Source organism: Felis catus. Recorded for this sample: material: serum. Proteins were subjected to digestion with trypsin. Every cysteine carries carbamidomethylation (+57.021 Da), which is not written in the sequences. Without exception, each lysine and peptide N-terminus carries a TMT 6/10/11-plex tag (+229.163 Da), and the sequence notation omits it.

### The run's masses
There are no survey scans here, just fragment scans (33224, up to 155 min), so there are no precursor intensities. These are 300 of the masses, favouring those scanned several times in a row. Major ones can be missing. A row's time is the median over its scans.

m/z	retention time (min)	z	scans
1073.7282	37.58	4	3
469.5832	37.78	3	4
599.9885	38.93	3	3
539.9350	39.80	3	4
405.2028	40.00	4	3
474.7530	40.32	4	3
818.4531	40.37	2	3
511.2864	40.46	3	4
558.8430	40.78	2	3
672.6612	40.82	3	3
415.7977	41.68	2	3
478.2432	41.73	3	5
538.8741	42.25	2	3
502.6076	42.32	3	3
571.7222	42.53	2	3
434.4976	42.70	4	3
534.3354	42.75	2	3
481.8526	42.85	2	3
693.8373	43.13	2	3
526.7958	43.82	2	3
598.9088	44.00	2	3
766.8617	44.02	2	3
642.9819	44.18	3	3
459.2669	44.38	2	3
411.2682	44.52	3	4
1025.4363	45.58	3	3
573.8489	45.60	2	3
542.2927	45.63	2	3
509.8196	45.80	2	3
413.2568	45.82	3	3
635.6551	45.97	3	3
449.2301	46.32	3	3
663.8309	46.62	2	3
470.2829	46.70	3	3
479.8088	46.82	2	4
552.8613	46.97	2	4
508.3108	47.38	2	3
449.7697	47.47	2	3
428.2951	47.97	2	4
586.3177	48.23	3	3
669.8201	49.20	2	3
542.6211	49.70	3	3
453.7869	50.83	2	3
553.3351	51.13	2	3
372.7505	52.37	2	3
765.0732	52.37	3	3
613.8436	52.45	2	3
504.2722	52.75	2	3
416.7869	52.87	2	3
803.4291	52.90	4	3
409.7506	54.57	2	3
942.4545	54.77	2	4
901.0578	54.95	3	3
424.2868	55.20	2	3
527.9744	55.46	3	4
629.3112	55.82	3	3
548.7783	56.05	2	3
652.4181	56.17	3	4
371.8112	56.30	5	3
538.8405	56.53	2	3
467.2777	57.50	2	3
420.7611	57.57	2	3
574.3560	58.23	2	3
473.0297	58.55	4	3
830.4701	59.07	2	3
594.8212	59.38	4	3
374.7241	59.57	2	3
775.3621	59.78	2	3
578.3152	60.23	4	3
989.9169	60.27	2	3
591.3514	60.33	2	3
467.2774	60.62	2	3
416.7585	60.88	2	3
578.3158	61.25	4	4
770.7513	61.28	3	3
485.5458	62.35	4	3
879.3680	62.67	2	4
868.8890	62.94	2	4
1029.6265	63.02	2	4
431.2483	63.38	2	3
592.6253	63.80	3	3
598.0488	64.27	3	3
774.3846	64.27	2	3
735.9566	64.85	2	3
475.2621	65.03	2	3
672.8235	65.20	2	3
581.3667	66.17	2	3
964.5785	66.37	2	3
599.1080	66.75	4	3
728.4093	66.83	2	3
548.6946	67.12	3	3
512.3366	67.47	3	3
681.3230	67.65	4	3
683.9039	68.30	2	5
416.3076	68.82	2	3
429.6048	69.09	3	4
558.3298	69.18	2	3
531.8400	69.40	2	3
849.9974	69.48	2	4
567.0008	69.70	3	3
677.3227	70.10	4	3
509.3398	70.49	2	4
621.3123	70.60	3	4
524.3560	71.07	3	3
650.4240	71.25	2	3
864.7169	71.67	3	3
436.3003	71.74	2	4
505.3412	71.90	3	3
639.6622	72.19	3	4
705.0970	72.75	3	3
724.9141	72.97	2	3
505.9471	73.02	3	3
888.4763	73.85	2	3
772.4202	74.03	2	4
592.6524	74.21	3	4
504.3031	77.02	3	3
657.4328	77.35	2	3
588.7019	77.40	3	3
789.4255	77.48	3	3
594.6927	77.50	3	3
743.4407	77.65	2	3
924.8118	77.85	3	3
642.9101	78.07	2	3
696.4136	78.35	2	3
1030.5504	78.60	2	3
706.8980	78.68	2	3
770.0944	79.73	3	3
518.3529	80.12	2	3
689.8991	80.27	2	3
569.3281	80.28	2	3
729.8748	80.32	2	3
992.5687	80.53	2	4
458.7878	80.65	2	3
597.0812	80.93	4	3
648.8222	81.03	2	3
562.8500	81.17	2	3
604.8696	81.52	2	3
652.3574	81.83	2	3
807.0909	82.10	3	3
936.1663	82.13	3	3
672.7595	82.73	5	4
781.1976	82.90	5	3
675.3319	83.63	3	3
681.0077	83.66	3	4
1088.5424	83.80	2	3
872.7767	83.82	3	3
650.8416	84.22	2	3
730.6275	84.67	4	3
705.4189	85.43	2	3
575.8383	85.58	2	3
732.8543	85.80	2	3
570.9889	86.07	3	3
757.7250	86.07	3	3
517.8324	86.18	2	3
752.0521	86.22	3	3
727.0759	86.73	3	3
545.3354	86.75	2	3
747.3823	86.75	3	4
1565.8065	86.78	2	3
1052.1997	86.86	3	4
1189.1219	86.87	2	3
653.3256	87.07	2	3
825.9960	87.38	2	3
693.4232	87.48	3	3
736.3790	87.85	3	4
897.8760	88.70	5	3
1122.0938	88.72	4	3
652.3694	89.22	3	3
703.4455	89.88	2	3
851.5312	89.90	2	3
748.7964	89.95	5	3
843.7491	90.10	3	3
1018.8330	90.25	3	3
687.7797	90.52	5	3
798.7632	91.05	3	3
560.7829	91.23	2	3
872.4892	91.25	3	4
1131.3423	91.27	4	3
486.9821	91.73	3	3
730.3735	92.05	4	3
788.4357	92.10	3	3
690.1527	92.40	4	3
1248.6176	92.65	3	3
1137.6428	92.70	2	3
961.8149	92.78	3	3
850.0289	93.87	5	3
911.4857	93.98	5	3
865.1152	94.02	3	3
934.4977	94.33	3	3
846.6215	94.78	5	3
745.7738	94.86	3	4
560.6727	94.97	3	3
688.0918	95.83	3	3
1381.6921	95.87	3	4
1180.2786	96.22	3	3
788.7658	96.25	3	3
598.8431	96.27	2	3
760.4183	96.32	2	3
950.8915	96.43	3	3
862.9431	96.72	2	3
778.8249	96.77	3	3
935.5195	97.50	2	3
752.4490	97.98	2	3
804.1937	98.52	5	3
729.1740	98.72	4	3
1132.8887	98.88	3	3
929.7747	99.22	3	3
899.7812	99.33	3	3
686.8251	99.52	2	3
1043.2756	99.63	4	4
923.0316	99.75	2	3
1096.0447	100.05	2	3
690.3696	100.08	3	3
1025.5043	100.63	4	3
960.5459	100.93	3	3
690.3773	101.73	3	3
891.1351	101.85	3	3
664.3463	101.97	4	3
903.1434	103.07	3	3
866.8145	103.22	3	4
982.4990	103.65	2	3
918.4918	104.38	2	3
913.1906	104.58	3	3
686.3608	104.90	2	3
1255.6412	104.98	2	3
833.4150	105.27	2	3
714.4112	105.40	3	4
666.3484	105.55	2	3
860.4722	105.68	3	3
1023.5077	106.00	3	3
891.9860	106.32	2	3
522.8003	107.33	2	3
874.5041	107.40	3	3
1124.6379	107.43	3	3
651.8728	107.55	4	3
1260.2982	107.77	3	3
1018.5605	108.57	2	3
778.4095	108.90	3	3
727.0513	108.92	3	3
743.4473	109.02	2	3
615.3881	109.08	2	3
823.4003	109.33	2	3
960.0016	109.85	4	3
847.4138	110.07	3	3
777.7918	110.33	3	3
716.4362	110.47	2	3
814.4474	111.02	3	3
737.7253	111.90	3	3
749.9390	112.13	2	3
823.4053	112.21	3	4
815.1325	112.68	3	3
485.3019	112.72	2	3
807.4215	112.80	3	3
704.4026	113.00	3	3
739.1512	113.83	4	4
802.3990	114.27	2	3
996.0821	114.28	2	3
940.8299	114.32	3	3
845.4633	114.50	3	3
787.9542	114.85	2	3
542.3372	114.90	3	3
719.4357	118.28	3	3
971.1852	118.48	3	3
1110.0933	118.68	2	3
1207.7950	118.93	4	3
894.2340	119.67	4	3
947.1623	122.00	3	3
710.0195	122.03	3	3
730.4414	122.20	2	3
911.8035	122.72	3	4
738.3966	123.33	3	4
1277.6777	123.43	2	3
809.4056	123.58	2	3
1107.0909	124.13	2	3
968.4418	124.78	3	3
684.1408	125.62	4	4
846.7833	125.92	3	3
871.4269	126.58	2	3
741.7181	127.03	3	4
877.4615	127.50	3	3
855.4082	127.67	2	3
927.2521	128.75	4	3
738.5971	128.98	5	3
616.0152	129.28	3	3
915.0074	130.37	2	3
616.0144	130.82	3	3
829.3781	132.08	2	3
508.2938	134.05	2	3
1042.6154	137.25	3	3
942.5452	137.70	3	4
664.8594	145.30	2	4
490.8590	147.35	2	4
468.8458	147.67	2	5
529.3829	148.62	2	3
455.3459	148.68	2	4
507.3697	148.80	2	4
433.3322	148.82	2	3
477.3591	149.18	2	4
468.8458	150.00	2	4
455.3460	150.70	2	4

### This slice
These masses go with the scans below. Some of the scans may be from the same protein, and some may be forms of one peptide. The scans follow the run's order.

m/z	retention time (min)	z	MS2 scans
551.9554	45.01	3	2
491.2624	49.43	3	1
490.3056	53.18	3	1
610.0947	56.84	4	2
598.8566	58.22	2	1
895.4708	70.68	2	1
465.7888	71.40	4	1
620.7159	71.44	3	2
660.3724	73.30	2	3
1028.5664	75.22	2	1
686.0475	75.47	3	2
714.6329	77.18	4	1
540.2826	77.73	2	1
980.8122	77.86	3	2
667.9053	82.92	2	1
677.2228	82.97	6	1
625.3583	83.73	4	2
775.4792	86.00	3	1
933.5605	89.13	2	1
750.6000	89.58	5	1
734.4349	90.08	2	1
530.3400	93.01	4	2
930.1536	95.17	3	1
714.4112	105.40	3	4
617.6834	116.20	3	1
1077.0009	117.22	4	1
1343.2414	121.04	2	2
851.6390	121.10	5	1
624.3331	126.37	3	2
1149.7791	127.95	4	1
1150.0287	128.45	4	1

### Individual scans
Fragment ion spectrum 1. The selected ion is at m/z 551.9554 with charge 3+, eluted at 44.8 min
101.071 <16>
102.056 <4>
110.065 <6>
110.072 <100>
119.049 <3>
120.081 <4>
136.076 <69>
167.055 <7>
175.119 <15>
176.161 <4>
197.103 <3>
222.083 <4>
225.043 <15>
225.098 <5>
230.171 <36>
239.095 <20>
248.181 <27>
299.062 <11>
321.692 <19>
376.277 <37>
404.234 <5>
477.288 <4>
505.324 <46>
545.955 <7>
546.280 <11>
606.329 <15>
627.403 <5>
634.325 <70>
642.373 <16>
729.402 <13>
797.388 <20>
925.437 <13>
Peak labels: 376.28 -> y1 | 505.32 -> y2 | 642.37 -> y3 | 321.69 -> y3++ | 729.40 -> y4 | 404.23 -> b2 | 634.33 -> b4 | 797.39 -> b5 | 925.44 -> b6 | 477.29 -> a3 | 606.33 -> a4 | 545.96 -> precursor-H2O+++ | 546.28 -> precursor-NH3+++ | 197.10 -> int SH-CO | 225.10 -> int SH | 101.07 -> immonium Q | 102.06 -> immonium E | 110.07 -> immonium H | 136.08 -> immonium Y | 230.17 -> whole tag
Rank 1: SSTEYQSHEK
Estimated confidence: near certain, 99%
Alternative assignments: none in contention
Source protein: Ig kappa chain (A0A291NH16)

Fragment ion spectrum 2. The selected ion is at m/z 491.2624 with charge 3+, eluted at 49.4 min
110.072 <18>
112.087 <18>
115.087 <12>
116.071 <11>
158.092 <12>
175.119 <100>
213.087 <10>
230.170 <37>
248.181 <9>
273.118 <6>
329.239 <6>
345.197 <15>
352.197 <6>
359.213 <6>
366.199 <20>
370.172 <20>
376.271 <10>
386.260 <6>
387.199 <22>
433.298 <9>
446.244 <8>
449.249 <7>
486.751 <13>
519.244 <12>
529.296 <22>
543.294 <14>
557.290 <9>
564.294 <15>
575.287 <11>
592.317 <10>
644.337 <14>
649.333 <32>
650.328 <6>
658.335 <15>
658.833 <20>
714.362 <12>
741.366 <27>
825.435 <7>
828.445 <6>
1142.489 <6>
Peak labels: no assignments
Rank 1: no confident match

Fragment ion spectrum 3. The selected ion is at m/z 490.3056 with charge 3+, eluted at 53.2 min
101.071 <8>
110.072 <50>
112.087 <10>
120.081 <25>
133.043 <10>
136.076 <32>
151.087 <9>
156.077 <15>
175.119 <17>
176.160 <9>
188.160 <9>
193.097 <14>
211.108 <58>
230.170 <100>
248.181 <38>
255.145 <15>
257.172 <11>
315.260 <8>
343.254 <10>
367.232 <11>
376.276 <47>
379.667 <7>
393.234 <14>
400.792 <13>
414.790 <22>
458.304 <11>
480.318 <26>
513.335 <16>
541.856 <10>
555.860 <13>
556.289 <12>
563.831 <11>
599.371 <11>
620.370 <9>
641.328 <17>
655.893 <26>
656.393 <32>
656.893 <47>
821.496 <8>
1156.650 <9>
Peak labels: 175.12 -> y1 | 563.83 -> y8++ | 343.25 -> b1 | 414.79 -> b3++ | 555.86 -> b6++ | 599.37 -> b7++ | 255.15 -> y2-NH3 | 315.26 -> a1 | 101.07 -> immonium Q | 112.09 -> immonium R-NH3 | 230.17 -> whole tag
Rank 1: LQKPGQSPR
Estimated confidence: near certain, 99%
Alternative assignments: none in contention
Source protein: Ig kappa chain (A0A291NH16)

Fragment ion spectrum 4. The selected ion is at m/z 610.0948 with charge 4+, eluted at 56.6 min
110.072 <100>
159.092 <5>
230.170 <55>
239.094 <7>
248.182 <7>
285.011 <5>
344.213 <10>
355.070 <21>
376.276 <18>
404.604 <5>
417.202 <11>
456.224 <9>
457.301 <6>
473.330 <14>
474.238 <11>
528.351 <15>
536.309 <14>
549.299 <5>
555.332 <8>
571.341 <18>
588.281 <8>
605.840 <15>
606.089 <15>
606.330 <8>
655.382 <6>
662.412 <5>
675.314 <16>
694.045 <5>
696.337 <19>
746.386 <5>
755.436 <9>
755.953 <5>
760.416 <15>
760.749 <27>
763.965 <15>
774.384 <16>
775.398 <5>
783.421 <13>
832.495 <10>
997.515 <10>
Peak labels: 376.28 -> y1 | 473.33 -> y2 | 528.35 -> y5++ | 404.60 -> y6+++ | 763.97 -> y8++ | 832.50 -> y9++ | 555.33 -> y9+++ | 655.38 -> y12+++ | 474.24 -> b2 | 588.28 -> b3 | 675.31 -> b4 | 774.38 -> b5 | 456.22 -> b6++ | 662.41 -> y7-NH3++ | 746.39 -> a5 | 605.84 -> precursor-NH3++++ | 110.07 -> immonium H | 159.09 -> immonium W | 230.17 -> whole tag | 606.09 -> precursor-NH3++++ M+1
Rank 1: EDNSVHWERPQKPK
Estimated confidence: near certain, 99%
Alternative assignments: none in contention
Source protein: Alpha-2-macroglobulin (A2M, A0ABI7YCN6)
Probable co-eluting peptide: NINPDVDHCCK [z=3] - 457.30 -> b2 | 536.31 -> y2 | 571.34 -> b3 | 696.34 -> y3 | 783.42 -> b5 | 997.52 -> b7

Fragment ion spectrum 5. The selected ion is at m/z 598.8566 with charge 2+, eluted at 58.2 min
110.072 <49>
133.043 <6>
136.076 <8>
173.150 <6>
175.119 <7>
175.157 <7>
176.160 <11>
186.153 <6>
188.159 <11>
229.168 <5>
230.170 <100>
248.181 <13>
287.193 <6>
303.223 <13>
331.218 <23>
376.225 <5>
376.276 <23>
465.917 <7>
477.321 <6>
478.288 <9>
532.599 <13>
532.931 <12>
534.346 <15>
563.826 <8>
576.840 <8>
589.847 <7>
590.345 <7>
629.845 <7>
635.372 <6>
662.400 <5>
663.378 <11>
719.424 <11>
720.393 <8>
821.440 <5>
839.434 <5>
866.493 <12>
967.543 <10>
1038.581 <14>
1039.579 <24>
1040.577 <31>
Peak labels: 376.28 -> y1 | 477.32 -> y2 | 534.35 -> y3 | 662.40 -> y4 | 719.42 -> y5 | 866.49 -> y6 | 331.22 -> b1 | 478.29 -> b2 | 663.38 -> b4 | 720.39 -> b5 | 821.44 -> b6 | 303.22 -> a1 | 635.37 -> a4 | 589.85 -> precursor-H2O++ | 590.35 -> precursor-NH3++ | 230.17 -> whole tag
Rank 1: TFGQGTK
Estimated confidence: near certain, 99%
Alternative assignments: none in contention
Source protein: a variant or close relative of Ig kappa chain (A0A291NH16)

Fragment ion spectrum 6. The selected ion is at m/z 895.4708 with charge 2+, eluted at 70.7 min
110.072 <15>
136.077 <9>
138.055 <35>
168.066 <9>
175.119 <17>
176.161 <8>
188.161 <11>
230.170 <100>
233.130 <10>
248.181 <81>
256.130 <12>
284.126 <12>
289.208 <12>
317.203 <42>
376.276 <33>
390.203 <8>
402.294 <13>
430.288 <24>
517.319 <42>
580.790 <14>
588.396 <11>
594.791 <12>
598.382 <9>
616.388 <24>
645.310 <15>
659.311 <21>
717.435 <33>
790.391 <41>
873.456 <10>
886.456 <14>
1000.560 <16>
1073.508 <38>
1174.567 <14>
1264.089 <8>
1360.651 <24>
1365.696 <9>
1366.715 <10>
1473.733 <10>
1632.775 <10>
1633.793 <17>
Peak labels: 175.12 -> y1 | 790.39 -> y7 | 1073.51 -> y10 | 1360.65 -> y13 | 1473.73 -> y14 | 317.20 -> b1 | 430.29 -> b2 | 517.32 -> b3 | 616.39 -> b4 | 717.44 -> b5 | 1000.56 -> b8 | 598.38 -> b4-H2O | 289.21 -> a1 | 402.29 -> a2 | 588.40 -> a4 | 256.13 -> int TPG | 284.13 -> int PGE | 230.17 -> whole tag
Rank 1: SLSVTPGEPASISCR
Estimated confidence: near certain, 99%
Alternative assignments: none in contention
Source protein: Ig kappa chain (A0A291NH16)

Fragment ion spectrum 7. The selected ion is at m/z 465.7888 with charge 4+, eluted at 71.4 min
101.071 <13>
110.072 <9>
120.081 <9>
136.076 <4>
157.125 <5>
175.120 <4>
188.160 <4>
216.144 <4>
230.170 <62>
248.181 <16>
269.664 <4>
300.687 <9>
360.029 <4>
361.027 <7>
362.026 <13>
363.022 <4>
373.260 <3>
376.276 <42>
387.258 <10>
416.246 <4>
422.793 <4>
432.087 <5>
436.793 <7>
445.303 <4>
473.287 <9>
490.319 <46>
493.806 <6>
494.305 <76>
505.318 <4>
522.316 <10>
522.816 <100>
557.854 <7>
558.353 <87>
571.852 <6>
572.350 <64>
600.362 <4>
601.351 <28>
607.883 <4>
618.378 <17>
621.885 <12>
Peak labels: 376.28 -> y1 | 490.32 -> y2 | 618.38 -> y3 | 416.25 -> b1 | 387.26 -> b2++ | 436.79 -> b3++ | 494.31 -> b4++ | 522.82 -> b5++ | 572.35 -> b6++ | 621.89 -> b7++ | 473.29 -> y2-NH3 | 601.35 -> y3-NH3 | 101.07 -> immonium Q | 230.17 -> whole tag
Rank 1: WKVDGVVQNK
Estimated confidence: near certain, 99%
Alternative assignments: none in contention
Source protein: Ig kappa chain (A0A291NH16)

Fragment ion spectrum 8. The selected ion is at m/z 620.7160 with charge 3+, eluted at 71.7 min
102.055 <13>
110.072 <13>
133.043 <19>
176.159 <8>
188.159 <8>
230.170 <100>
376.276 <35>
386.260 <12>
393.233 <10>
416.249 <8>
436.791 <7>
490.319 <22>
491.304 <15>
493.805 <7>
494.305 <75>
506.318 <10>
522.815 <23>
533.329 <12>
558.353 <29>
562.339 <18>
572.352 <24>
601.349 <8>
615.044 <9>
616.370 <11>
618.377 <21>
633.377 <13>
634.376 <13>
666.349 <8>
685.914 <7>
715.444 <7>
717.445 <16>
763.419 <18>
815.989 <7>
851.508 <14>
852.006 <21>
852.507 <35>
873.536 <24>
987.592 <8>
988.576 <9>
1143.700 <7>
The same neutral mass as scan 7, at another charge and at about the same time. Shared peaks include scan 7's b1, b3++, b4++, b5++, b6++, y1, y2 and y3.
Peak labels: 376.28 -> y1 | 490.32 -> y2 | 618.38 -> y3 | 717.45 -> y4 | 873.54 -> y6 | 416.25 -> b1 | 436.79 -> b3++ | 494.31 -> b4++ | 522.82 -> b5++ | 1143.70 -> b6 | 572.35 -> b6++ | 685.91 -> b8++ | 601.35 -> y3-NH3 | 615.04 -> precursor-NH3+++ | 230.17 -> whole tag
Rank 1: WKVDGVVQNK
Estimated confidence: near certain, 99%
Alternative assignments: none in contention
Source protein: Ig kappa chain (A0A291NH16)

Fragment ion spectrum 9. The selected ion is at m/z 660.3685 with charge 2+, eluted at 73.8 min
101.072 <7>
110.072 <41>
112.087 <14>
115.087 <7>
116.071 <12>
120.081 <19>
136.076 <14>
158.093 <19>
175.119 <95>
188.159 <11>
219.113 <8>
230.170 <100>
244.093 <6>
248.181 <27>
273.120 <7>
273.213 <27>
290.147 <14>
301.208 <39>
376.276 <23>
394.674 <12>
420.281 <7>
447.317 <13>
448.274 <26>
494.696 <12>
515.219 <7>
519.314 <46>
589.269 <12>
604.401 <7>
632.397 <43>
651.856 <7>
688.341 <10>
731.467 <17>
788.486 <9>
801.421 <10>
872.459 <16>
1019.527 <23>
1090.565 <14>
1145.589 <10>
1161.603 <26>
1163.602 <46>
Peak labels: 175.12 -> y1 | 290.15 -> y2 | 589.27 -> y5 | 688.34 -> y6 | 801.42 -> y7 | 872.46 -> y8 | 1019.53 -> y9 | 301.21 -> b1 | 448.27 -> b2 | 519.31 -> b3 | 632.40 -> b4 | 731.47 -> b5 | 788.49 -> b6 | 158.09 -> y1-NH3 | 273.12 -> y2-NH3 | 515.22 -> y4-NH3 | 273.21 -> a1 | 420.28 -> a2 | 604.40 -> a4 | 651.86 -> precursor-NH3++ | 219.11 -> int FA | 244.09 -> int QD | 101.07 -> immonium Q | 112.09 -> immonium R-NH3 | 120.08 -> immonium F | 230.17 -> whole tag
Rank 1: AFALVGNQDR
Estimated confidence: near certain, 99%
Alternative assignments: none in contention
Source protein: Alpha-2-macroglobulin (A2M, A0ABI7YCN6)

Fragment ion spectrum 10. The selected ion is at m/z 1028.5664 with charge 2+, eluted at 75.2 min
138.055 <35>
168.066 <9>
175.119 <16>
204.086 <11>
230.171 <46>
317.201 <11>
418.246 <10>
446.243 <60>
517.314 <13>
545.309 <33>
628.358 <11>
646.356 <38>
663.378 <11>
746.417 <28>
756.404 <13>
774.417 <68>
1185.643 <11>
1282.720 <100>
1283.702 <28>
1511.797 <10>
Peak labels: 175.12 -> y1 | 1185.64 -> y12 | 1282.72 -> y13 | 1511.80 -> y15 | 756.40 -> y15++ | 317.20 -> b1 | 446.24 -> b2 | 545.31 -> b3 | 646.36 -> b4 | 774.42 -> b5 | 628.36 -> b4-H2O | 418.25 -> a2 | 517.31 -> a3 | 746.42 -> a5 | 230.17 -> whole tag
Rank 1: SEVTQPPSVSVALGQTAR
Estimated confidence: very likely, 90%
Alternative assignments: none in contention
Source protein: Ig lambda variable (A0A291NH97)

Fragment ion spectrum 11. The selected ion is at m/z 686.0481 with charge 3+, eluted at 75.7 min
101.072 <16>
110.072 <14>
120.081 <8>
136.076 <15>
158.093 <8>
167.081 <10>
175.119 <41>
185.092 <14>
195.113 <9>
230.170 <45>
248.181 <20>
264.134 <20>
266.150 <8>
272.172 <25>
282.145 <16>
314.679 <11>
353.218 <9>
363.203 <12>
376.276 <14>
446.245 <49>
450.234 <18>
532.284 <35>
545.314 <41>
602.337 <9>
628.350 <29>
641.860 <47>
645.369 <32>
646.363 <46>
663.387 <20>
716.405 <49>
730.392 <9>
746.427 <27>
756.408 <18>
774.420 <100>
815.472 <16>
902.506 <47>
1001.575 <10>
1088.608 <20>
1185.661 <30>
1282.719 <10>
The same neutral mass as scan 10, at another charge. Shared peaks include scan 10's b2, b3, b4, b5, y1, y12, y13 and y15++.
Peak labels: 175.12 -> y1 | 532.28 -> y5 | 645.37 -> y6 | 716.41 -> y7 | 815.47 -> y8 | 902.51 -> y9 | 1001.58 -> y10 | 1088.61 -> y11 | 1185.66 -> y12 | 1282.72 -> y13 | 641.86 -> y13++ | 756.41 -> y15++ | 446.25 -> b2 | 545.31 -> b3 | 646.36 -> b4 | 774.42 -> b5 | 158.09 -> y1-NH3 | 628.35 -> b4-H2O | 746.43 -> a5 | 167.08 -> int PS-H2O | 185.09 -> int PS | 195.11 -> int PP | 264.13 -> int PPS-H2O | 282.15 -> int PPS | 101.07 -> immonium Q | 230.17 -> whole tag
Rank 1: SEVTQPPSVSVALGQTAR
Estimated confidence: near certain, 99%
Alternative assignments: none in contention
Source protein: Ig lambda variable (A0A291NH97)

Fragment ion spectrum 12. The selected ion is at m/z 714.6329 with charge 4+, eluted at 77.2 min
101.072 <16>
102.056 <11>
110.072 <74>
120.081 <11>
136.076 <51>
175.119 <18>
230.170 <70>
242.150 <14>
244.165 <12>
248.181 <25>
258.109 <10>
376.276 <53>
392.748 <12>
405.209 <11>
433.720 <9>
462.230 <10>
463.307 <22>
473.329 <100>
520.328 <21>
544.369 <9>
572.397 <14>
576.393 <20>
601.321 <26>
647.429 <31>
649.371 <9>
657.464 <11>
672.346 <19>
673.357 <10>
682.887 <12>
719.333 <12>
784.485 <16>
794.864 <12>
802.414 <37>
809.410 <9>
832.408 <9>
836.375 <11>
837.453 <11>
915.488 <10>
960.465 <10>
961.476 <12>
Peak labels: 376.28 -> y1 | 463.31 -> y2 | 576.39 -> y3 | 647.43 -> y4 | 784.49 -> y5 | 392.75 -> y5++ | 672.35 -> b4 | 809.41 -> b5 | 405.21 -> b5++ | 433.72 -> b6++ | 462.23 -> b7++ | 794.86 -> b13++ | 836.38 -> b14-H2O++ | 101.07 -> immonium Q | 110.07 -> immonium H | 120.08 -> immonium F | 230.17 -> whole tag
Rank 1: QQN(deam)AHGGFSSTQDTVVALHALSK
Estimated confidence: very likely, 85%
Alternative assignments: Q(deam)QNAHGGFSSTQDTVVALHALSK, long shot, 10%; QQ(deam)NAHGGFSSTQDTVVALHALSK, long shot, 5%
The peaks do not settle the modification site.
Source protein: Alpha-2-macroglobulin (A2M, A0ABI7YCN6)

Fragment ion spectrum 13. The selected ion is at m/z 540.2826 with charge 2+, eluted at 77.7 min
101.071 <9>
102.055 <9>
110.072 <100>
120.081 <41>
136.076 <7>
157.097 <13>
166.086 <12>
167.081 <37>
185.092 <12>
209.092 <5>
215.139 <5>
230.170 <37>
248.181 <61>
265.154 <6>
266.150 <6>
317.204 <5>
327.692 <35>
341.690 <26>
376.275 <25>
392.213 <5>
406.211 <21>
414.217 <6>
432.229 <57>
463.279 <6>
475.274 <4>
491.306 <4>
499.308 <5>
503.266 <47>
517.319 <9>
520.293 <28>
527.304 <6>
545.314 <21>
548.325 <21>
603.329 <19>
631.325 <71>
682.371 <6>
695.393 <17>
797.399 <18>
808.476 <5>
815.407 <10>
Peak labels: 166.09 -> y1 | 265.15 -> y2 | 317.20 -> b1 | 432.23 -> b2 | 503.27 -> b3 | 631.33 -> b4 | 815.41 -> b6 | 414.22 -> b2-H2O | 797.40 -> b6-H2O | 475.27 -> a3 | 603.33 -> a4 | 101.07 -> immonium Q | 120.08 -> immonium F | 230.17 -> whole tag
Rank 1: SDAQPSVF
Estimated confidence: near certain, 99%
Alternative assignments: none in contention
Source protein: Ig kappa chain (A0A291NH16)

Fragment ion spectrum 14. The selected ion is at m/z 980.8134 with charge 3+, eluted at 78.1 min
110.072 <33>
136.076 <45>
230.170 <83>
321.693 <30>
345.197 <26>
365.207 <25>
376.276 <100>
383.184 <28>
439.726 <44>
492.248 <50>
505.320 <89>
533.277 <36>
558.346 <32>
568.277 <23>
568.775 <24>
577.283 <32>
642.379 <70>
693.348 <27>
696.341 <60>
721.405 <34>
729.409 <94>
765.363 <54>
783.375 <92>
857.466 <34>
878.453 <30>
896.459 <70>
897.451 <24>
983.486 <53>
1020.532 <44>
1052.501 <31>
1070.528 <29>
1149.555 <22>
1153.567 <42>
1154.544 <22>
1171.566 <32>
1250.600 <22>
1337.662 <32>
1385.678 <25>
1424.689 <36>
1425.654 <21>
Relative to scan 1, the neutral mass is about 1286.57 Da heavier. Recurring here: scan 1's y1, y2, y3, y3++ and y4.
Peak labels: 376.28 -> y1 | 505.32 -> y2 | 642.38 -> y3 | 321.69 -> y3++ | 729.41 -> y4 | 365.21 -> y4++ | 857.47 -> y5 | 1020.53 -> y6 | 1337.66 -> y9 | 1424.69 -> y10 | 345.20 -> b1 | 533.28 -> b3 | 696.34 -> b4 | 783.38 -> b5 | 896.46 -> b6 | 983.49 -> b7 | 1070.53 -> b8 | 1171.57 -> b9 | 765.36 -> b5-H2O | 878.45 -> b6-H2O | 1052.50 -> b8-H2O | 1153.57 -> b9-H2O | 110.07 -> immonium H | 136.08 -> immonium Y | 230.17 -> whole tag
Rank 1: DSTYSLSSTLTMSSTEYQSHEK
Estimated confidence: near certain, 99%
Alternative assignments: none in contention
Source protein: Ig kappa chain (A0A291NH16)

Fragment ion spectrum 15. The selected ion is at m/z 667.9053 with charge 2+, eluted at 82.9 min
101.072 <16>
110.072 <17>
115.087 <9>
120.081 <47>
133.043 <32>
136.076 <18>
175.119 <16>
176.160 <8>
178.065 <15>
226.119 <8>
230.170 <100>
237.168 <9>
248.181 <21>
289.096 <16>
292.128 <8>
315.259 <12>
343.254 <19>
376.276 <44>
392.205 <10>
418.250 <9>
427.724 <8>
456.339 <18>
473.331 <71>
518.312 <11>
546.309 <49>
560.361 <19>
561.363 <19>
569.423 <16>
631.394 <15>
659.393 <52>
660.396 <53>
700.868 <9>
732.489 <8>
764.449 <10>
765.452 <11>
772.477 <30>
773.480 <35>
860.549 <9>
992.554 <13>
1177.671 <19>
Peak labels: 175.12 -> y1 | 992.55 -> y8 | 343.25 -> b1 | 456.34 -> b2 | 569.42 -> b3 | 732.49 -> b4 | 860.55 -> b5 | 315.26 -> a1 | 659.39 -> precursor-NH3++ | 101.07 -> immonium Q | 136.08 -> immonium Y | 230.17 -> whole tag
Rank 1: LLIYQVSNR
Estimated confidence: near certain, 99%
Alternative assignments: none in contention
Source protein: a variant or close relative of Ig kappa chain (A0A291NH16)

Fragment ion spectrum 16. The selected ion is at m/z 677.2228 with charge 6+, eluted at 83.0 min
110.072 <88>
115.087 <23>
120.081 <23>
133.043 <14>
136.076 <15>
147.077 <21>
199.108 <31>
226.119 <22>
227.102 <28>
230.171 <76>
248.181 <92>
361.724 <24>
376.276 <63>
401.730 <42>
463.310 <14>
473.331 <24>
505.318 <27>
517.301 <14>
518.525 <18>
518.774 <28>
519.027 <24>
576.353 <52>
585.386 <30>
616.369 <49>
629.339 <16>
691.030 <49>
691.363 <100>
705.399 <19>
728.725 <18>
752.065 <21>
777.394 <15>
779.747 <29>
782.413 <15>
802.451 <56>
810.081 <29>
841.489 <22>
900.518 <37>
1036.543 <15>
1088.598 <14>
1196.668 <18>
Peak labels: 376.28 -> y1 | 473.33 -> y2 | 585.39 -> b3 | 361.72 -> b4++ | 1196.67 -> b17++ | 110.07 -> immonium H | 230.17 -> whole tag
Rank 1: ELLHLLNEEAVKEDNSVHWERPQKPK at M+3
Estimated confidence: toss-up, 55%
Alternative assignments: none in contention
Source protein: Alpha-2-macroglobulin (A2M, A0ABI7YCN6), if the peptide is right

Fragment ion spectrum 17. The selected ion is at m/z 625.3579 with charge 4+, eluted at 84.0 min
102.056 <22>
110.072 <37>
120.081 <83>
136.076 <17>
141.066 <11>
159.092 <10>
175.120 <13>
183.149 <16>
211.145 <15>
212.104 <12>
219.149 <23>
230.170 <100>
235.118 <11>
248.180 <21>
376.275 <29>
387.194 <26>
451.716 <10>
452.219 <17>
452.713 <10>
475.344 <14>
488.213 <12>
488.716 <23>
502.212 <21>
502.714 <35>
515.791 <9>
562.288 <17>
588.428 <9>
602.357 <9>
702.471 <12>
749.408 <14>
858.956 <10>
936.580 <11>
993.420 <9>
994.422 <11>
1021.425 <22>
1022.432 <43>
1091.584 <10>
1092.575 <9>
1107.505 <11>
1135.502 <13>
Peak labels: no assignments
Rank 1: not identified

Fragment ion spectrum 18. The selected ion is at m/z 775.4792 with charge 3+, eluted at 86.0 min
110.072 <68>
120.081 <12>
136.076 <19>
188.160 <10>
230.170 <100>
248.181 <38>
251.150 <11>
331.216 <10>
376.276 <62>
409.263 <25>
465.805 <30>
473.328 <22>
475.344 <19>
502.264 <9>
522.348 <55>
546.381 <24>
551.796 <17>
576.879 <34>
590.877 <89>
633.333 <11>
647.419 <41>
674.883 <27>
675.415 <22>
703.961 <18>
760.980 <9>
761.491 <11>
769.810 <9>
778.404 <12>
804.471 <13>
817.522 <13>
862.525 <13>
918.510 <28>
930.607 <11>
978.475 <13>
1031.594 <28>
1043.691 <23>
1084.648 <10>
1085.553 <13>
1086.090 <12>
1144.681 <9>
Peak labels: 376.28 -> y1 | 475.34 -> y2 | 546.38 -> y3 | 804.47 -> y5 | 918.51 -> y6 | 1031.59 -> y7 | 1144.68 -> y8 | 331.22 -> b1 | 817.52 -> b3 | 409.26 -> b3++ | 930.61 -> b4 | 465.81 -> b4++ | 1043.69 -> b5 | 522.35 -> b5++ | 590.88 -> b6++ | 647.42 -> b7++ | 703.96 -> b8++ | 760.98 -> b9++ | 251.15 -> int LH | 110.07 -> immonium H | 230.17 -> whole tag
Rank 1: TKELLHLLNEEAVK
Estimated confidence: near certain, 99%
Alternative assignments: none in contention
Source protein: Alpha-2-macroglobulin (A2M, A0ABI7YCN6)

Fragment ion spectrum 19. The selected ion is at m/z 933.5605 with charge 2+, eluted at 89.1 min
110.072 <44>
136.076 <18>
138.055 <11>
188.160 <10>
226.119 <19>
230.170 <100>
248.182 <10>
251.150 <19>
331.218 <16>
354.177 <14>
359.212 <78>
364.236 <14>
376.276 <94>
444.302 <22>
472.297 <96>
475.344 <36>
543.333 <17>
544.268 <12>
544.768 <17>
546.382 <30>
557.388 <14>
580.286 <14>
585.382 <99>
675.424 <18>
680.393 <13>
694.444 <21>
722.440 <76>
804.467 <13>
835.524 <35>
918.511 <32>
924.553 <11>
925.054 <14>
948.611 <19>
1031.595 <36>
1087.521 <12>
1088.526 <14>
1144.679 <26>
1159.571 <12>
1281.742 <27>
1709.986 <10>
Compared with scan 18, the neutral mass is about 458.31 Da lighter. Shared peaks include scan 18's y1, y2, y3, y5, y6, y7 and y8. Shifted by that mass: scan 18's b3 to 359.21 (b1 here), b4 to 472.30 (b2 here), b5 to 585.38 (b3 here).
Peak labels: 376.28 -> y1 | 475.34 -> y2 | 546.38 -> y3 | 675.42 -> y4 | 804.47 -> y5 | 918.51 -> y6 | 1031.60 -> y7 | 1144.68 -> y8 | 1281.74 -> y9 | 359.21 -> b1 | 472.30 -> b2 | 585.38 -> b3 | 722.44 -> b4 | 835.52 -> b5 | 948.61 -> b6 | 331.22 -> a1 | 444.30 -> a2 | 557.39 -> a3 | 694.44 -> a4 | 924.55 -> precursor-H2O++ | 925.05 -> precursor-NH3++ | 251.15 -> int LH | 364.24 -> int LLH | 110.07 -> immonium H | 230.17 -> whole tag
Rank 1: ELLHLLNEEAVK
Estimated confidence: near certain, 99%
Alternative assignments: none in contention
Source protein: Alpha-2-macroglobulin (A2M, A0ABI7YCN6)

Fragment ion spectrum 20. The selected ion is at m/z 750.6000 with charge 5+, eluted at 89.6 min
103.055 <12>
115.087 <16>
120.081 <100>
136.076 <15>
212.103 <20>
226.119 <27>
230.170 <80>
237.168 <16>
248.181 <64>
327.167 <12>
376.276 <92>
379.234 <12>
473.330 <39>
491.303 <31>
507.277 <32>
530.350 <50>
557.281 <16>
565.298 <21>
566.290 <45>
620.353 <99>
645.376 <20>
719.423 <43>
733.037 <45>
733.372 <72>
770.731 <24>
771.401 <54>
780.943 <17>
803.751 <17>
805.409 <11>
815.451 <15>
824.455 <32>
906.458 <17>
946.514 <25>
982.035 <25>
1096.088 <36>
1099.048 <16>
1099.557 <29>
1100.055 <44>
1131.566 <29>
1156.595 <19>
Peak labels: 376.28 -> y1 | 473.33 -> y2 | 237.17 -> y2++ | 530.35 -> y3 | 645.38 -> y4 | 805.41 -> y5 | 906.46 -> y6 | 1131.57 -> y8 | 566.29 -> y8++ | 507.28 -> b2 | 719.42 -> b4 | 780.94 -> b9++ | 824.46 -> b10++ | 946.51 -> b12++ | 982.04 -> b13++ | 1096.09 -> b15++ | 557.28 -> y8-H2O++ | 771.40 -> y12-NH3++ | 815.45 -> b10-H2O++ | 226.12 -> int PQ | 327.17 -> int PQT | 120.08 -> immonium F | 136.08 -> immonium Y | 230.17 -> whole tag
Rank 1: YNIVPEKEESPFALDVQTVPQTCDGPK
Estimated confidence: near certain, 99%
Alternative assignments: none in contention
Source protein: Alpha-2-macroglobulin (A2M, A0ABI7YCN6)

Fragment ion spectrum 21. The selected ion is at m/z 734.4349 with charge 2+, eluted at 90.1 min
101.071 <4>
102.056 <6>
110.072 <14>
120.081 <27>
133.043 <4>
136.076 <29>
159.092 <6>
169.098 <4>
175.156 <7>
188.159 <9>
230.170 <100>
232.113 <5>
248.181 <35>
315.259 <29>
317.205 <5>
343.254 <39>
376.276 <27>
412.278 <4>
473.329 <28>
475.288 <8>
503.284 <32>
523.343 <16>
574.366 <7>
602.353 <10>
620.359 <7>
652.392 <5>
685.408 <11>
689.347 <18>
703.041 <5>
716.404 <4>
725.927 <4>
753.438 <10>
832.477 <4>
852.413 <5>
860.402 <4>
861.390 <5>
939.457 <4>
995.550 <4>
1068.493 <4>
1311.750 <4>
Peak labels: 376.28 -> y1 | 473.33 -> y2 | 343.25 -> b1 | 685.41 -> b4 | 832.48 -> b5 | 995.55 -> b6 | 315.26 -> a1 | 725.93 -> precursor-NH3++ | 120.08 -> immonium F | 136.08 -> immonium Y | 230.17 -> whole tag
Rank 1: ILNDFYPK
Estimated confidence: near certain, 98%
Alternative assignments: none in contention
Source protein: Ig kappa chain (A0A291NH16)

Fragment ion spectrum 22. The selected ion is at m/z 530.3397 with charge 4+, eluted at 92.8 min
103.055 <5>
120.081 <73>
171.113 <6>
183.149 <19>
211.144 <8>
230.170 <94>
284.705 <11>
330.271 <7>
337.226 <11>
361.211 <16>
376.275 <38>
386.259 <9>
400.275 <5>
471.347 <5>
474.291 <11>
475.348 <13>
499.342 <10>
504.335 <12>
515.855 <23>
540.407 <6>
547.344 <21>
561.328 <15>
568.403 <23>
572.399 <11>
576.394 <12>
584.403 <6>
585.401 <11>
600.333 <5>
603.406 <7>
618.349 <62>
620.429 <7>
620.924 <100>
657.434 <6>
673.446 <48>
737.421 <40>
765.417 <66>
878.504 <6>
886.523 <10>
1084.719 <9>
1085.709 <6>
Peak labels: 376.28 -> y1 | 475.35 -> y2 | 576.39 -> y3 | 673.45 -> y4 | 337.23 -> y4++ | 515.86 -> y5++ | 572.40 -> y6++ | 620.92 -> y7++ | 361.21 -> b1 | 474.29 -> b2 | 561.33 -> b3 | 618.35 -> b4 | 765.42 -> b5 | 878.50 -> b6 | 600.33 -> b4-H2O | 737.42 -> a5 | 183.15 -> int IP-CO | 211.14 -> int IP | 471.35 -> int LK | 568.40 -> int PLK | 120.08 -> immonium F | 230.17 -> whole tag
Rank 1: MLSGFIPLKPTVK
Estimated confidence: near certain, 99%
Alternative assignments: none in contention
Source protein: Alpha-2-macroglobulin (A2M, A0ABI7YCN6)

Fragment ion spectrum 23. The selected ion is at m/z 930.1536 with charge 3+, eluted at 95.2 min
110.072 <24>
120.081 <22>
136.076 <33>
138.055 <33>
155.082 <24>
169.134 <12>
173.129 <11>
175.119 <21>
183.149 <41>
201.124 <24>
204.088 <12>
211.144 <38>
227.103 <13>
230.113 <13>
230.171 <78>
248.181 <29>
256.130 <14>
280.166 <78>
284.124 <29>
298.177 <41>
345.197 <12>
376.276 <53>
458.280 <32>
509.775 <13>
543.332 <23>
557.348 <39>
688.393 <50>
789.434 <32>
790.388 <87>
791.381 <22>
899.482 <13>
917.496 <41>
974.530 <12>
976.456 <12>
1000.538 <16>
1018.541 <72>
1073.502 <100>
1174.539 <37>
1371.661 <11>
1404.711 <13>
Compared with scan 6, the neutral mass is about 998.51 Da heavier. Recurring here: scan 6's y1, y7 and y10.
Peak labels: 175.12 -> y1 | 790.39 -> y7 | 976.46 -> y9 | 1073.50 -> y10 | 1174.54 -> y11 | 345.20 -> b1 | 458.28 -> b2 | 557.35 -> b3 | 688.39 -> b4 | 789.43 -> b5 | 917.50 -> b6 | 1018.54 -> b7 | 899.48 -> b6-H2O | 1000.54 -> b7-H2O | 155.08 -> int PG | 173.13 -> int LS-CO | 183.15 -> int PL-CO | 201.12 -> int LS | 211.14 -> int PL | 227.10 -> int EP | 230.11 -> int TQ | 256.13 -> int TPG | 280.17 -> int PLS-H2O | 284.12 -> int PGE | 298.18 -> int PLS | 230.17 -> whole tag
Rank 1: DIVMTQTPLSLSVTPGEPASISCR
Estimated confidence: near certain, 99%
Alternative assignments: none in contention
Source protein: Ig kappa chain (A0A291NH16)

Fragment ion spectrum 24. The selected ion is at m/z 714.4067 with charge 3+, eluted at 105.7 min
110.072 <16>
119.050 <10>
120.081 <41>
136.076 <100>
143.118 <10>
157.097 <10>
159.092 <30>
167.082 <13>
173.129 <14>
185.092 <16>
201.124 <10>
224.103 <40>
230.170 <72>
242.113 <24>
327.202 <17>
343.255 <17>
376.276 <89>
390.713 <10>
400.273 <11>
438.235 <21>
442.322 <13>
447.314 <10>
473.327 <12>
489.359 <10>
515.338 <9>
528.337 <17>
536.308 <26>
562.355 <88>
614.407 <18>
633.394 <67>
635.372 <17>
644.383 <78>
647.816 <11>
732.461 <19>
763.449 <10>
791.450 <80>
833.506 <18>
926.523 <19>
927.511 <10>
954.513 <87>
Peak labels: 376.28 -> y1 | 562.36 -> y2 | 633.39 -> y3 | 732.46 -> y4 | 833.51 -> y5 | 343.26 -> b1 | 442.32 -> b2 | 644.38 -> b4 | 791.45 -> b5 | 954.51 -> b6 | 926.52 -> a6 | 157.10 -> int PS-CO | 167.08 -> int PS-H2O | 173.13 -> int TV-CO | 185.09 -> int PS | 201.12 -> int TV | 224.10 -> int PSG-H2O | 242.11 -> int PSG | 120.08 -> immonium F | 136.08 -> immonium Y | 159.09 -> immonium W | 230.17 -> whole tag
Rank 1: LVSDFYPSGLTVAWK
Estimated confidence: near certain, 99%
Alternative assignments: none in contention
Source protein: Ig lambda variable (A0A291NHC3)

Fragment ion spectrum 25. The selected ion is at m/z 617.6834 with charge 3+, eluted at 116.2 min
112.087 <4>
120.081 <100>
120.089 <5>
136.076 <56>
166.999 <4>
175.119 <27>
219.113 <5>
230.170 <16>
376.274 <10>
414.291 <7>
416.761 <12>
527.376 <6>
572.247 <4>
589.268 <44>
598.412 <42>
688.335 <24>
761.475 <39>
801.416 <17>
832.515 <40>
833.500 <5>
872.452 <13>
Relative to scan 9, this peptide measures about 531.31 Da heavier. Shared peaks include that scan's y1, y5, y6, y7 and y8. Shifted by that mass: scan 9's b1 to 832.52 (b6 here).
Peak labels: 175.12 -> y1 | 589.27 -> y5 | 688.34 -> y6 | 801.42 -> y7 | 872.45 -> y8 | 414.29 -> b2 | 527.38 -> b3 | 598.41 -> b4 | 761.48 -> b5 | 832.52 -> b6 | 572.25 -> y5-NH3 | 219.11 -> int AF | 112.09 -> immonium R-NH3 | 120.08 -> immonium F | 136.08 -> immonium Y | 230.17 -> whole tag
Rank 1: ALLAYAFALVGNQDR
Estimated confidence: near certain, 99%
Alternative assignments: none in contention
Source protein: Alpha-2-macroglobulin (A2M, A0ABI7YCN6)

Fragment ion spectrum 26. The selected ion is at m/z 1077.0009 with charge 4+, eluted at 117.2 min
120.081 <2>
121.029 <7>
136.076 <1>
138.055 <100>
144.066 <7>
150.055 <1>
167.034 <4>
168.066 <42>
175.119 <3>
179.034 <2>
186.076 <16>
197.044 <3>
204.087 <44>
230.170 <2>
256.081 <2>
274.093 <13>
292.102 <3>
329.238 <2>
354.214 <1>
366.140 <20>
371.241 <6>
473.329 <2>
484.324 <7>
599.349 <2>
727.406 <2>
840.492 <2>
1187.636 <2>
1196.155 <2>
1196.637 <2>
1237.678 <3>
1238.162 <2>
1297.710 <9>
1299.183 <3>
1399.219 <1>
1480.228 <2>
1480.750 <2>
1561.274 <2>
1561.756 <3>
Peak labels: 175.12 -> y1 | 371.24 -> y3 | 484.32 -> y4 | 599.35 -> y5 | 727.41 -> y6 | 840.49 -> y7 | 329.24 -> b1 | 354.21 -> y3-NH3 | 138.06 -> ox HexNAc fragment | 144.07 -> ox HexNAc fragment | 168.07 -> ox HexNAc-2H2O | 186.08 -> ox HexNAc-H2O | 204.09 -> ox HexNAc | 274.09 -> ox NeuAc-H2O | 292.10 -> ox NeuAc | 366.14 -> ox HexHexNAc | 1196.16 -> Y0++ | 1297.71 -> Y1++ | 1399.22 -> Y2++ | 1561.27 -> Y4++ | 120.08 -> immonium F | 230.17 -> whole tag
Rank 1: VTN(HexNAc4Hex5NeuAc1)ETLSLSFMVLQDIPVR
Estimated confidence: very likely, 90%
Alternative assignments: none in contention
Source protein: Alpha-2-macroglobulin (A2M, A0ABI7YCN6)

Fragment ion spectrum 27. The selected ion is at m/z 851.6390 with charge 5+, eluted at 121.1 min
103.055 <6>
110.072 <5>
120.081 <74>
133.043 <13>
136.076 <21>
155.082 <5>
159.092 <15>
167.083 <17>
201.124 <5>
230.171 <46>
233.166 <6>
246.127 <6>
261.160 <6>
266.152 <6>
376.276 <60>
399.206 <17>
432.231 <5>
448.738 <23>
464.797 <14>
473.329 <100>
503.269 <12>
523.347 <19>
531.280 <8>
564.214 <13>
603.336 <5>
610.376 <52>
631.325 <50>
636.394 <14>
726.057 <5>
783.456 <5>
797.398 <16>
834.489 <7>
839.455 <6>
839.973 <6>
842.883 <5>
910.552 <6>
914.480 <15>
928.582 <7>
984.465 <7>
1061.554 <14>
Compared with scan 13, the neutral mass is about 3174.61 Da heavier. Recurring here: scan 13's b2, b3 and b4.
Peak labels: 376.28 -> y1 | 473.33 -> y2 | 636.39 -> y3 | 783.46 -> y4 | 432.23 -> b2 | 503.27 -> b3 | 631.33 -> b4 | 914.48 -> b7 | 1061.55 -> b8 | 797.40 -> b6-H2O | 201.12 -> int SL | 233.17 -> int FL-CO | 261.16 -> int FL | 110.07 -> immonium H | 120.08 -> immonium F | 133.04 -> immonium C(cam) | 136.08 -> immonium Y | 230.17 -> whole tag
Rank 1: SDAQPSVFLFQPSLDELHTGSASIVCILNDFYPK
Estimated confidence: very likely, 90%
Alternative assignments: none in contention
Source protein: Ig kappa chain (A0A291NH16)

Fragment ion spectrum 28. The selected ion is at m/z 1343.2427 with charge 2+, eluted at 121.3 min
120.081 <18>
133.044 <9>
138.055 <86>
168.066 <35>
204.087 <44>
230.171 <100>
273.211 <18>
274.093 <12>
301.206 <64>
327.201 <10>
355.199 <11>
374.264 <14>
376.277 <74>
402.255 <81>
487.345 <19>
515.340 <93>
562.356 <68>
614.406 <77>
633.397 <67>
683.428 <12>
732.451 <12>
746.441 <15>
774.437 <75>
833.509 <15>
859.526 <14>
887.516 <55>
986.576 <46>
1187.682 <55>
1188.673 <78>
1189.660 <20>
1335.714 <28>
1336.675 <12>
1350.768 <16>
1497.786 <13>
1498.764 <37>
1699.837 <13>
Against scan 24, the neutral mass is about 544.27 Da heavier. Shared peaks include scan 24's y1, y2, y3, y4 and y5. Shifted by that mass: scan 24's b1 to 887.52 (b6 here), b2 to 986.58 (b7 here), b4 to 1188.67 (b9 here), b5 to 1335.71 (b10 here), b6 to 1498.76 (b11 here).
Peak labels: 376.28 -> y1 | 562.36 -> y2 | 633.40 -> y3 | 732.45 -> y4 | 833.51 -> y5 | 1187.68 -> y9 | 1350.77 -> y10 | 301.21 -> b1 | 402.26 -> b2 | 515.34 -> b3 | 614.41 -> b4 | 774.44 -> b5 | 887.52 -> b6 | 986.58 -> b7 | 1188.67 -> b9 | 1335.71 -> b10 | 1498.76 -> b11 | 273.21 -> a1 | 374.26 -> a2 | 487.35 -> a3 | 746.44 -> a5 | 859.53 -> a6 | 355.20 -> int PSGL | 120.08 -> immonium F | 133.04 -> immonium C(cam) | 230.17 -> whole tag
Rank 1: ATLVCLVSDFYPSGLTVAWK
Estimated confidence: near certain, 99%
Alternative assignments: none in contention
Source protein: Ig lambda variable (A0A291NHC3)

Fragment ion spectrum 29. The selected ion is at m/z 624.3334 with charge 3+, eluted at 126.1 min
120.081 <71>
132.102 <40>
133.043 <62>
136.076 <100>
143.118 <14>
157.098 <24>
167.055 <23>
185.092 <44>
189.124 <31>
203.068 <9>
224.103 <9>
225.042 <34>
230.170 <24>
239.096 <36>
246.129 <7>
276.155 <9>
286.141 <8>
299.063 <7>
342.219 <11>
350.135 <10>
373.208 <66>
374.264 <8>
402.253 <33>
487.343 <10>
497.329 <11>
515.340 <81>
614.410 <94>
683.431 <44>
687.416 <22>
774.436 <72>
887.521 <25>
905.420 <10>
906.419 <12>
Against scan 28, the neutral mass is about 814.49 Da lighter. Shared peaks include that scan's b2, b3, b4, b5 and b6.
Peak labels: 132.10 -> y1 | 189.12 -> y2 | 276.16 -> y3 | 373.21 -> y4 | 402.25 -> b2 | 515.34 -> b3 | 614.41 -> b4 | 774.44 -> b5 | 887.52 -> b6 | 497.33 -> b3-H2O | 374.26 -> a2 | 487.34 -> a3 | 157.10 -> int PS-CO | 185.09 -> int PS | 203.07 -> int SD | 350.14 -> int SDF | 120.08 -> immonium F | 133.04 -> immonium C(cam) | 136.08 -> immonium Y | 230.17 -> whole tag
Rank 1: ATLVCLVSDFYPSGL
Estimated confidence: near certain, 99%
Alternative assignments: none in contention
Source protein: Ig lambda variable (A0A291NHC3)

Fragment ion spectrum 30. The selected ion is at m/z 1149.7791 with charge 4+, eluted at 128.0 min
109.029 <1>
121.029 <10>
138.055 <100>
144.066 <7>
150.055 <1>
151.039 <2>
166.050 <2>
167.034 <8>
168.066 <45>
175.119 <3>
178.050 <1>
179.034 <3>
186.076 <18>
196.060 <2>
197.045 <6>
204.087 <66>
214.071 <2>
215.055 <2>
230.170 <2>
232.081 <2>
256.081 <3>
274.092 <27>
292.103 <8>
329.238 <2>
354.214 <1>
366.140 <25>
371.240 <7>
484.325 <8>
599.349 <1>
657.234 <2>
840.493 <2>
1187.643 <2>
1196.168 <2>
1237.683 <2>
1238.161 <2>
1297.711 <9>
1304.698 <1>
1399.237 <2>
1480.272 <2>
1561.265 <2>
Peak labels: 175.12 -> y1 | 371.24 -> y3 | 484.33 -> y4 | 599.35 -> y5 | 840.49 -> y7 | 1304.70 -> y11 | 329.24 -> b1 | 354.21 -> y3-NH3 | 138.06 -> ox HexNAc fragment | 144.07 -> ox HexNAc fragment | 168.07 -> ox HexNAc-2H2O | 186.08 -> ox HexNAc-H2O | 204.09 -> ox HexNAc | 274.09 -> ox NeuAc-H2O | 292.10 -> ox NeuAc | 366.14 -> ox HexHexNAc | 657.23 -> ox HexHexNAcNeuAc | 1196.17 -> Y0++ | 1297.71 -> Y1++ | 1399.24 -> Y2++ | 1480.27 -> Y3++ | 230.17 -> whole tag
Rank 1: VTN(HexNAc4Hex5NeuAc2)ETLSLSFMVLQDIPVR
Estimated confidence: very likely, 90%
Alternative assignments: none in contention
Source protein: Alpha-2-macroglobulin (A2M, A0ABI7YCN6)

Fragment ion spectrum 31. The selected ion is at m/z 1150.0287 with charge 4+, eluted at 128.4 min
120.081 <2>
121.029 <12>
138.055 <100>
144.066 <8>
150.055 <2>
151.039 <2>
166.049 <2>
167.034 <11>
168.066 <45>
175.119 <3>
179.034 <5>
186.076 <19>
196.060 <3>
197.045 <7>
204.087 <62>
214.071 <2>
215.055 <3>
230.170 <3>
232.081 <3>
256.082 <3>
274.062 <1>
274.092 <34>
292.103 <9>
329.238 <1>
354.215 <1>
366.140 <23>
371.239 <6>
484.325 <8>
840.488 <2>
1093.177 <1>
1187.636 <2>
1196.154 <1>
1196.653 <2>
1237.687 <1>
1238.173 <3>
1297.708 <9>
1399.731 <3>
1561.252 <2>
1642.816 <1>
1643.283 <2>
Peak labels: 175.12 -> y1 | 371.24 -> y3 | 484.33 -> y4 | 840.49 -> y7 | 329.24 -> b1 | 354.22 -> y3-NH3 | 138.06 -> ox HexNAc fragment | 144.07 -> ox HexNAc fragment | 168.07 -> ox HexNAc-2H2O | 186.08 -> ox HexNAc-H2O | 204.09 -> ox HexNAc | 274.09 -> ox NeuAc-H2O | 292.10 -> ox NeuAc | 366.14 -> ox HexHexNAc | 1196.15 -> Y0++ | 1297.71 -> Y1++ | 120.08 -> immonium F | 230.17 -> whole tag | 1196.65 -> Y0++ M+1
Rank 1: VTN(HexNAc4Hex5NeuAc2)ETLSLSFMVLQDIPVR at M+1
Estimated confidence: very likely, 90%
Alternative assignments: none in contention
Source protein: Alpha-2-macroglobulin (A2M, A0ABI7YCN6)

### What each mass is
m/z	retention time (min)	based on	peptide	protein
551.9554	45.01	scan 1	SSTEYQSHEK	Ig kappa chain (A0A291NH16)
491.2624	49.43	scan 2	unknown	-
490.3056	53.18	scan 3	LQKPGQSPR	Ig kappa chain (A0A291NH16)
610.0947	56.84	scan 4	EDNSVHWERPQKPK	A2M
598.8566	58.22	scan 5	TFGQGTK	a variant or close relative of Ig kappa chain (A0A291NH16)
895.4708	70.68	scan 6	SLSVTPGEPASISCR	Ig kappa chain (A0A291NH16)
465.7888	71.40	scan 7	WKVDGVVQNK	Ig kappa chain (A0A291NH16)
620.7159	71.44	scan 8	WKVDGVVQNK	Ig kappa chain (A0A291NH16)
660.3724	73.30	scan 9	AFALVGNQDR	A2M
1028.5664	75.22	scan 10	SEVTQPPSVSVALGQTAR	Ig lambda variable (A0A291NH97)
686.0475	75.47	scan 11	SEVTQPPSVSVALGQTAR	Ig lambda variable (A0A291NH97)
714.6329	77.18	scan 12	QQN(deam)AHGGFSSTQDTVVALHALSK (site uncertain)	A2M
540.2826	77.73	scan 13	SDAQPSVF	Ig kappa chain (A0A291NH16)
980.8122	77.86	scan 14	DSTYSLSSTLTMSSTEYQSHEK	Ig kappa chain (A0A291NH16)
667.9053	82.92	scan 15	LLIYQVSNR	a variant or close relative of Ig kappa chain (A0A291NH16)
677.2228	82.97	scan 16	ELLHLLNEEAVKEDNSVHWERPQKPK at M+3 (uncertain)	A2M, if the peptide is right
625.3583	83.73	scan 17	unknown	-
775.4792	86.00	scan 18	TKELLHLLNEEAVK	A2M
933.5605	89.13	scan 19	ELLHLLNEEAVK	A2M
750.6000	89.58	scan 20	YNIVPEKEESPFALDVQTVPQTCDGPK	A2M
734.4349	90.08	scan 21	ILNDFYPK	Ig kappa chain (A0A291NH16)
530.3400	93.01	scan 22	MLSGFIPLKPTVK	A2M
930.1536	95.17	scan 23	DIVMTQTPLSLSVTPGEPASISCR	Ig kappa chain (A0A291NH16)
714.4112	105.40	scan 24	LVSDFYPSGLTVAWK	Ig lambda variable (A0A291NHC3)
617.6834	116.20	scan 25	ALLAYAFALVGNQDR	A2M
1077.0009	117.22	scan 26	VTN(HexNAc4Hex5NeuAc1)ETLSLSFMVLQDIPVR	A2M
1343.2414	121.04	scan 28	ATLVCLVSDFYPSGLTVAWK	Ig lambda variable (A0A291NHC3)
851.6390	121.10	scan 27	SDAQPSVFLFQPSLDELHTGSASIVCILNDFYPK	Ig kappa chain (A0A291NH16)
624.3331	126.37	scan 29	ATLVCLVSDFYPSGL	Ig lambda variable (A0A291NHC3)
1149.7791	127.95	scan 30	VTN(HexNAc4Hex5NeuAc2)ETLSLSFMVLQDIPVR	A2M
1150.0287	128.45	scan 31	VTN(HexNAc4Hex5NeuAc2)ETLSLSFMVLQDIPVR at M+1	A2M

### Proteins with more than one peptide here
- Scans 1, 3, 5, 6, 7, 8, 13, 14, 15, 21, 23 and 27: 11 peptides of Ig kappa chain (A0A291NH16) or of its close relatives.
- Scans 4, 9, 12, 18, 19, 20, 22, 25, 26, 30 and 31: 9 peptides of Alpha-2-macroglobulin (A2M, A0ABI7YCN6). These scans cover residues 1138-1180, 1231-1253, 1320-1346, 1375-1387 and 1412-1430 of its 1464 residues. Scan 16 may belong here too.
- Scans 24, 28 and 29: 3 peptides of Ig lambda variable (A0A291NHC3). These scans cover residues 159-178 of its 197 residues.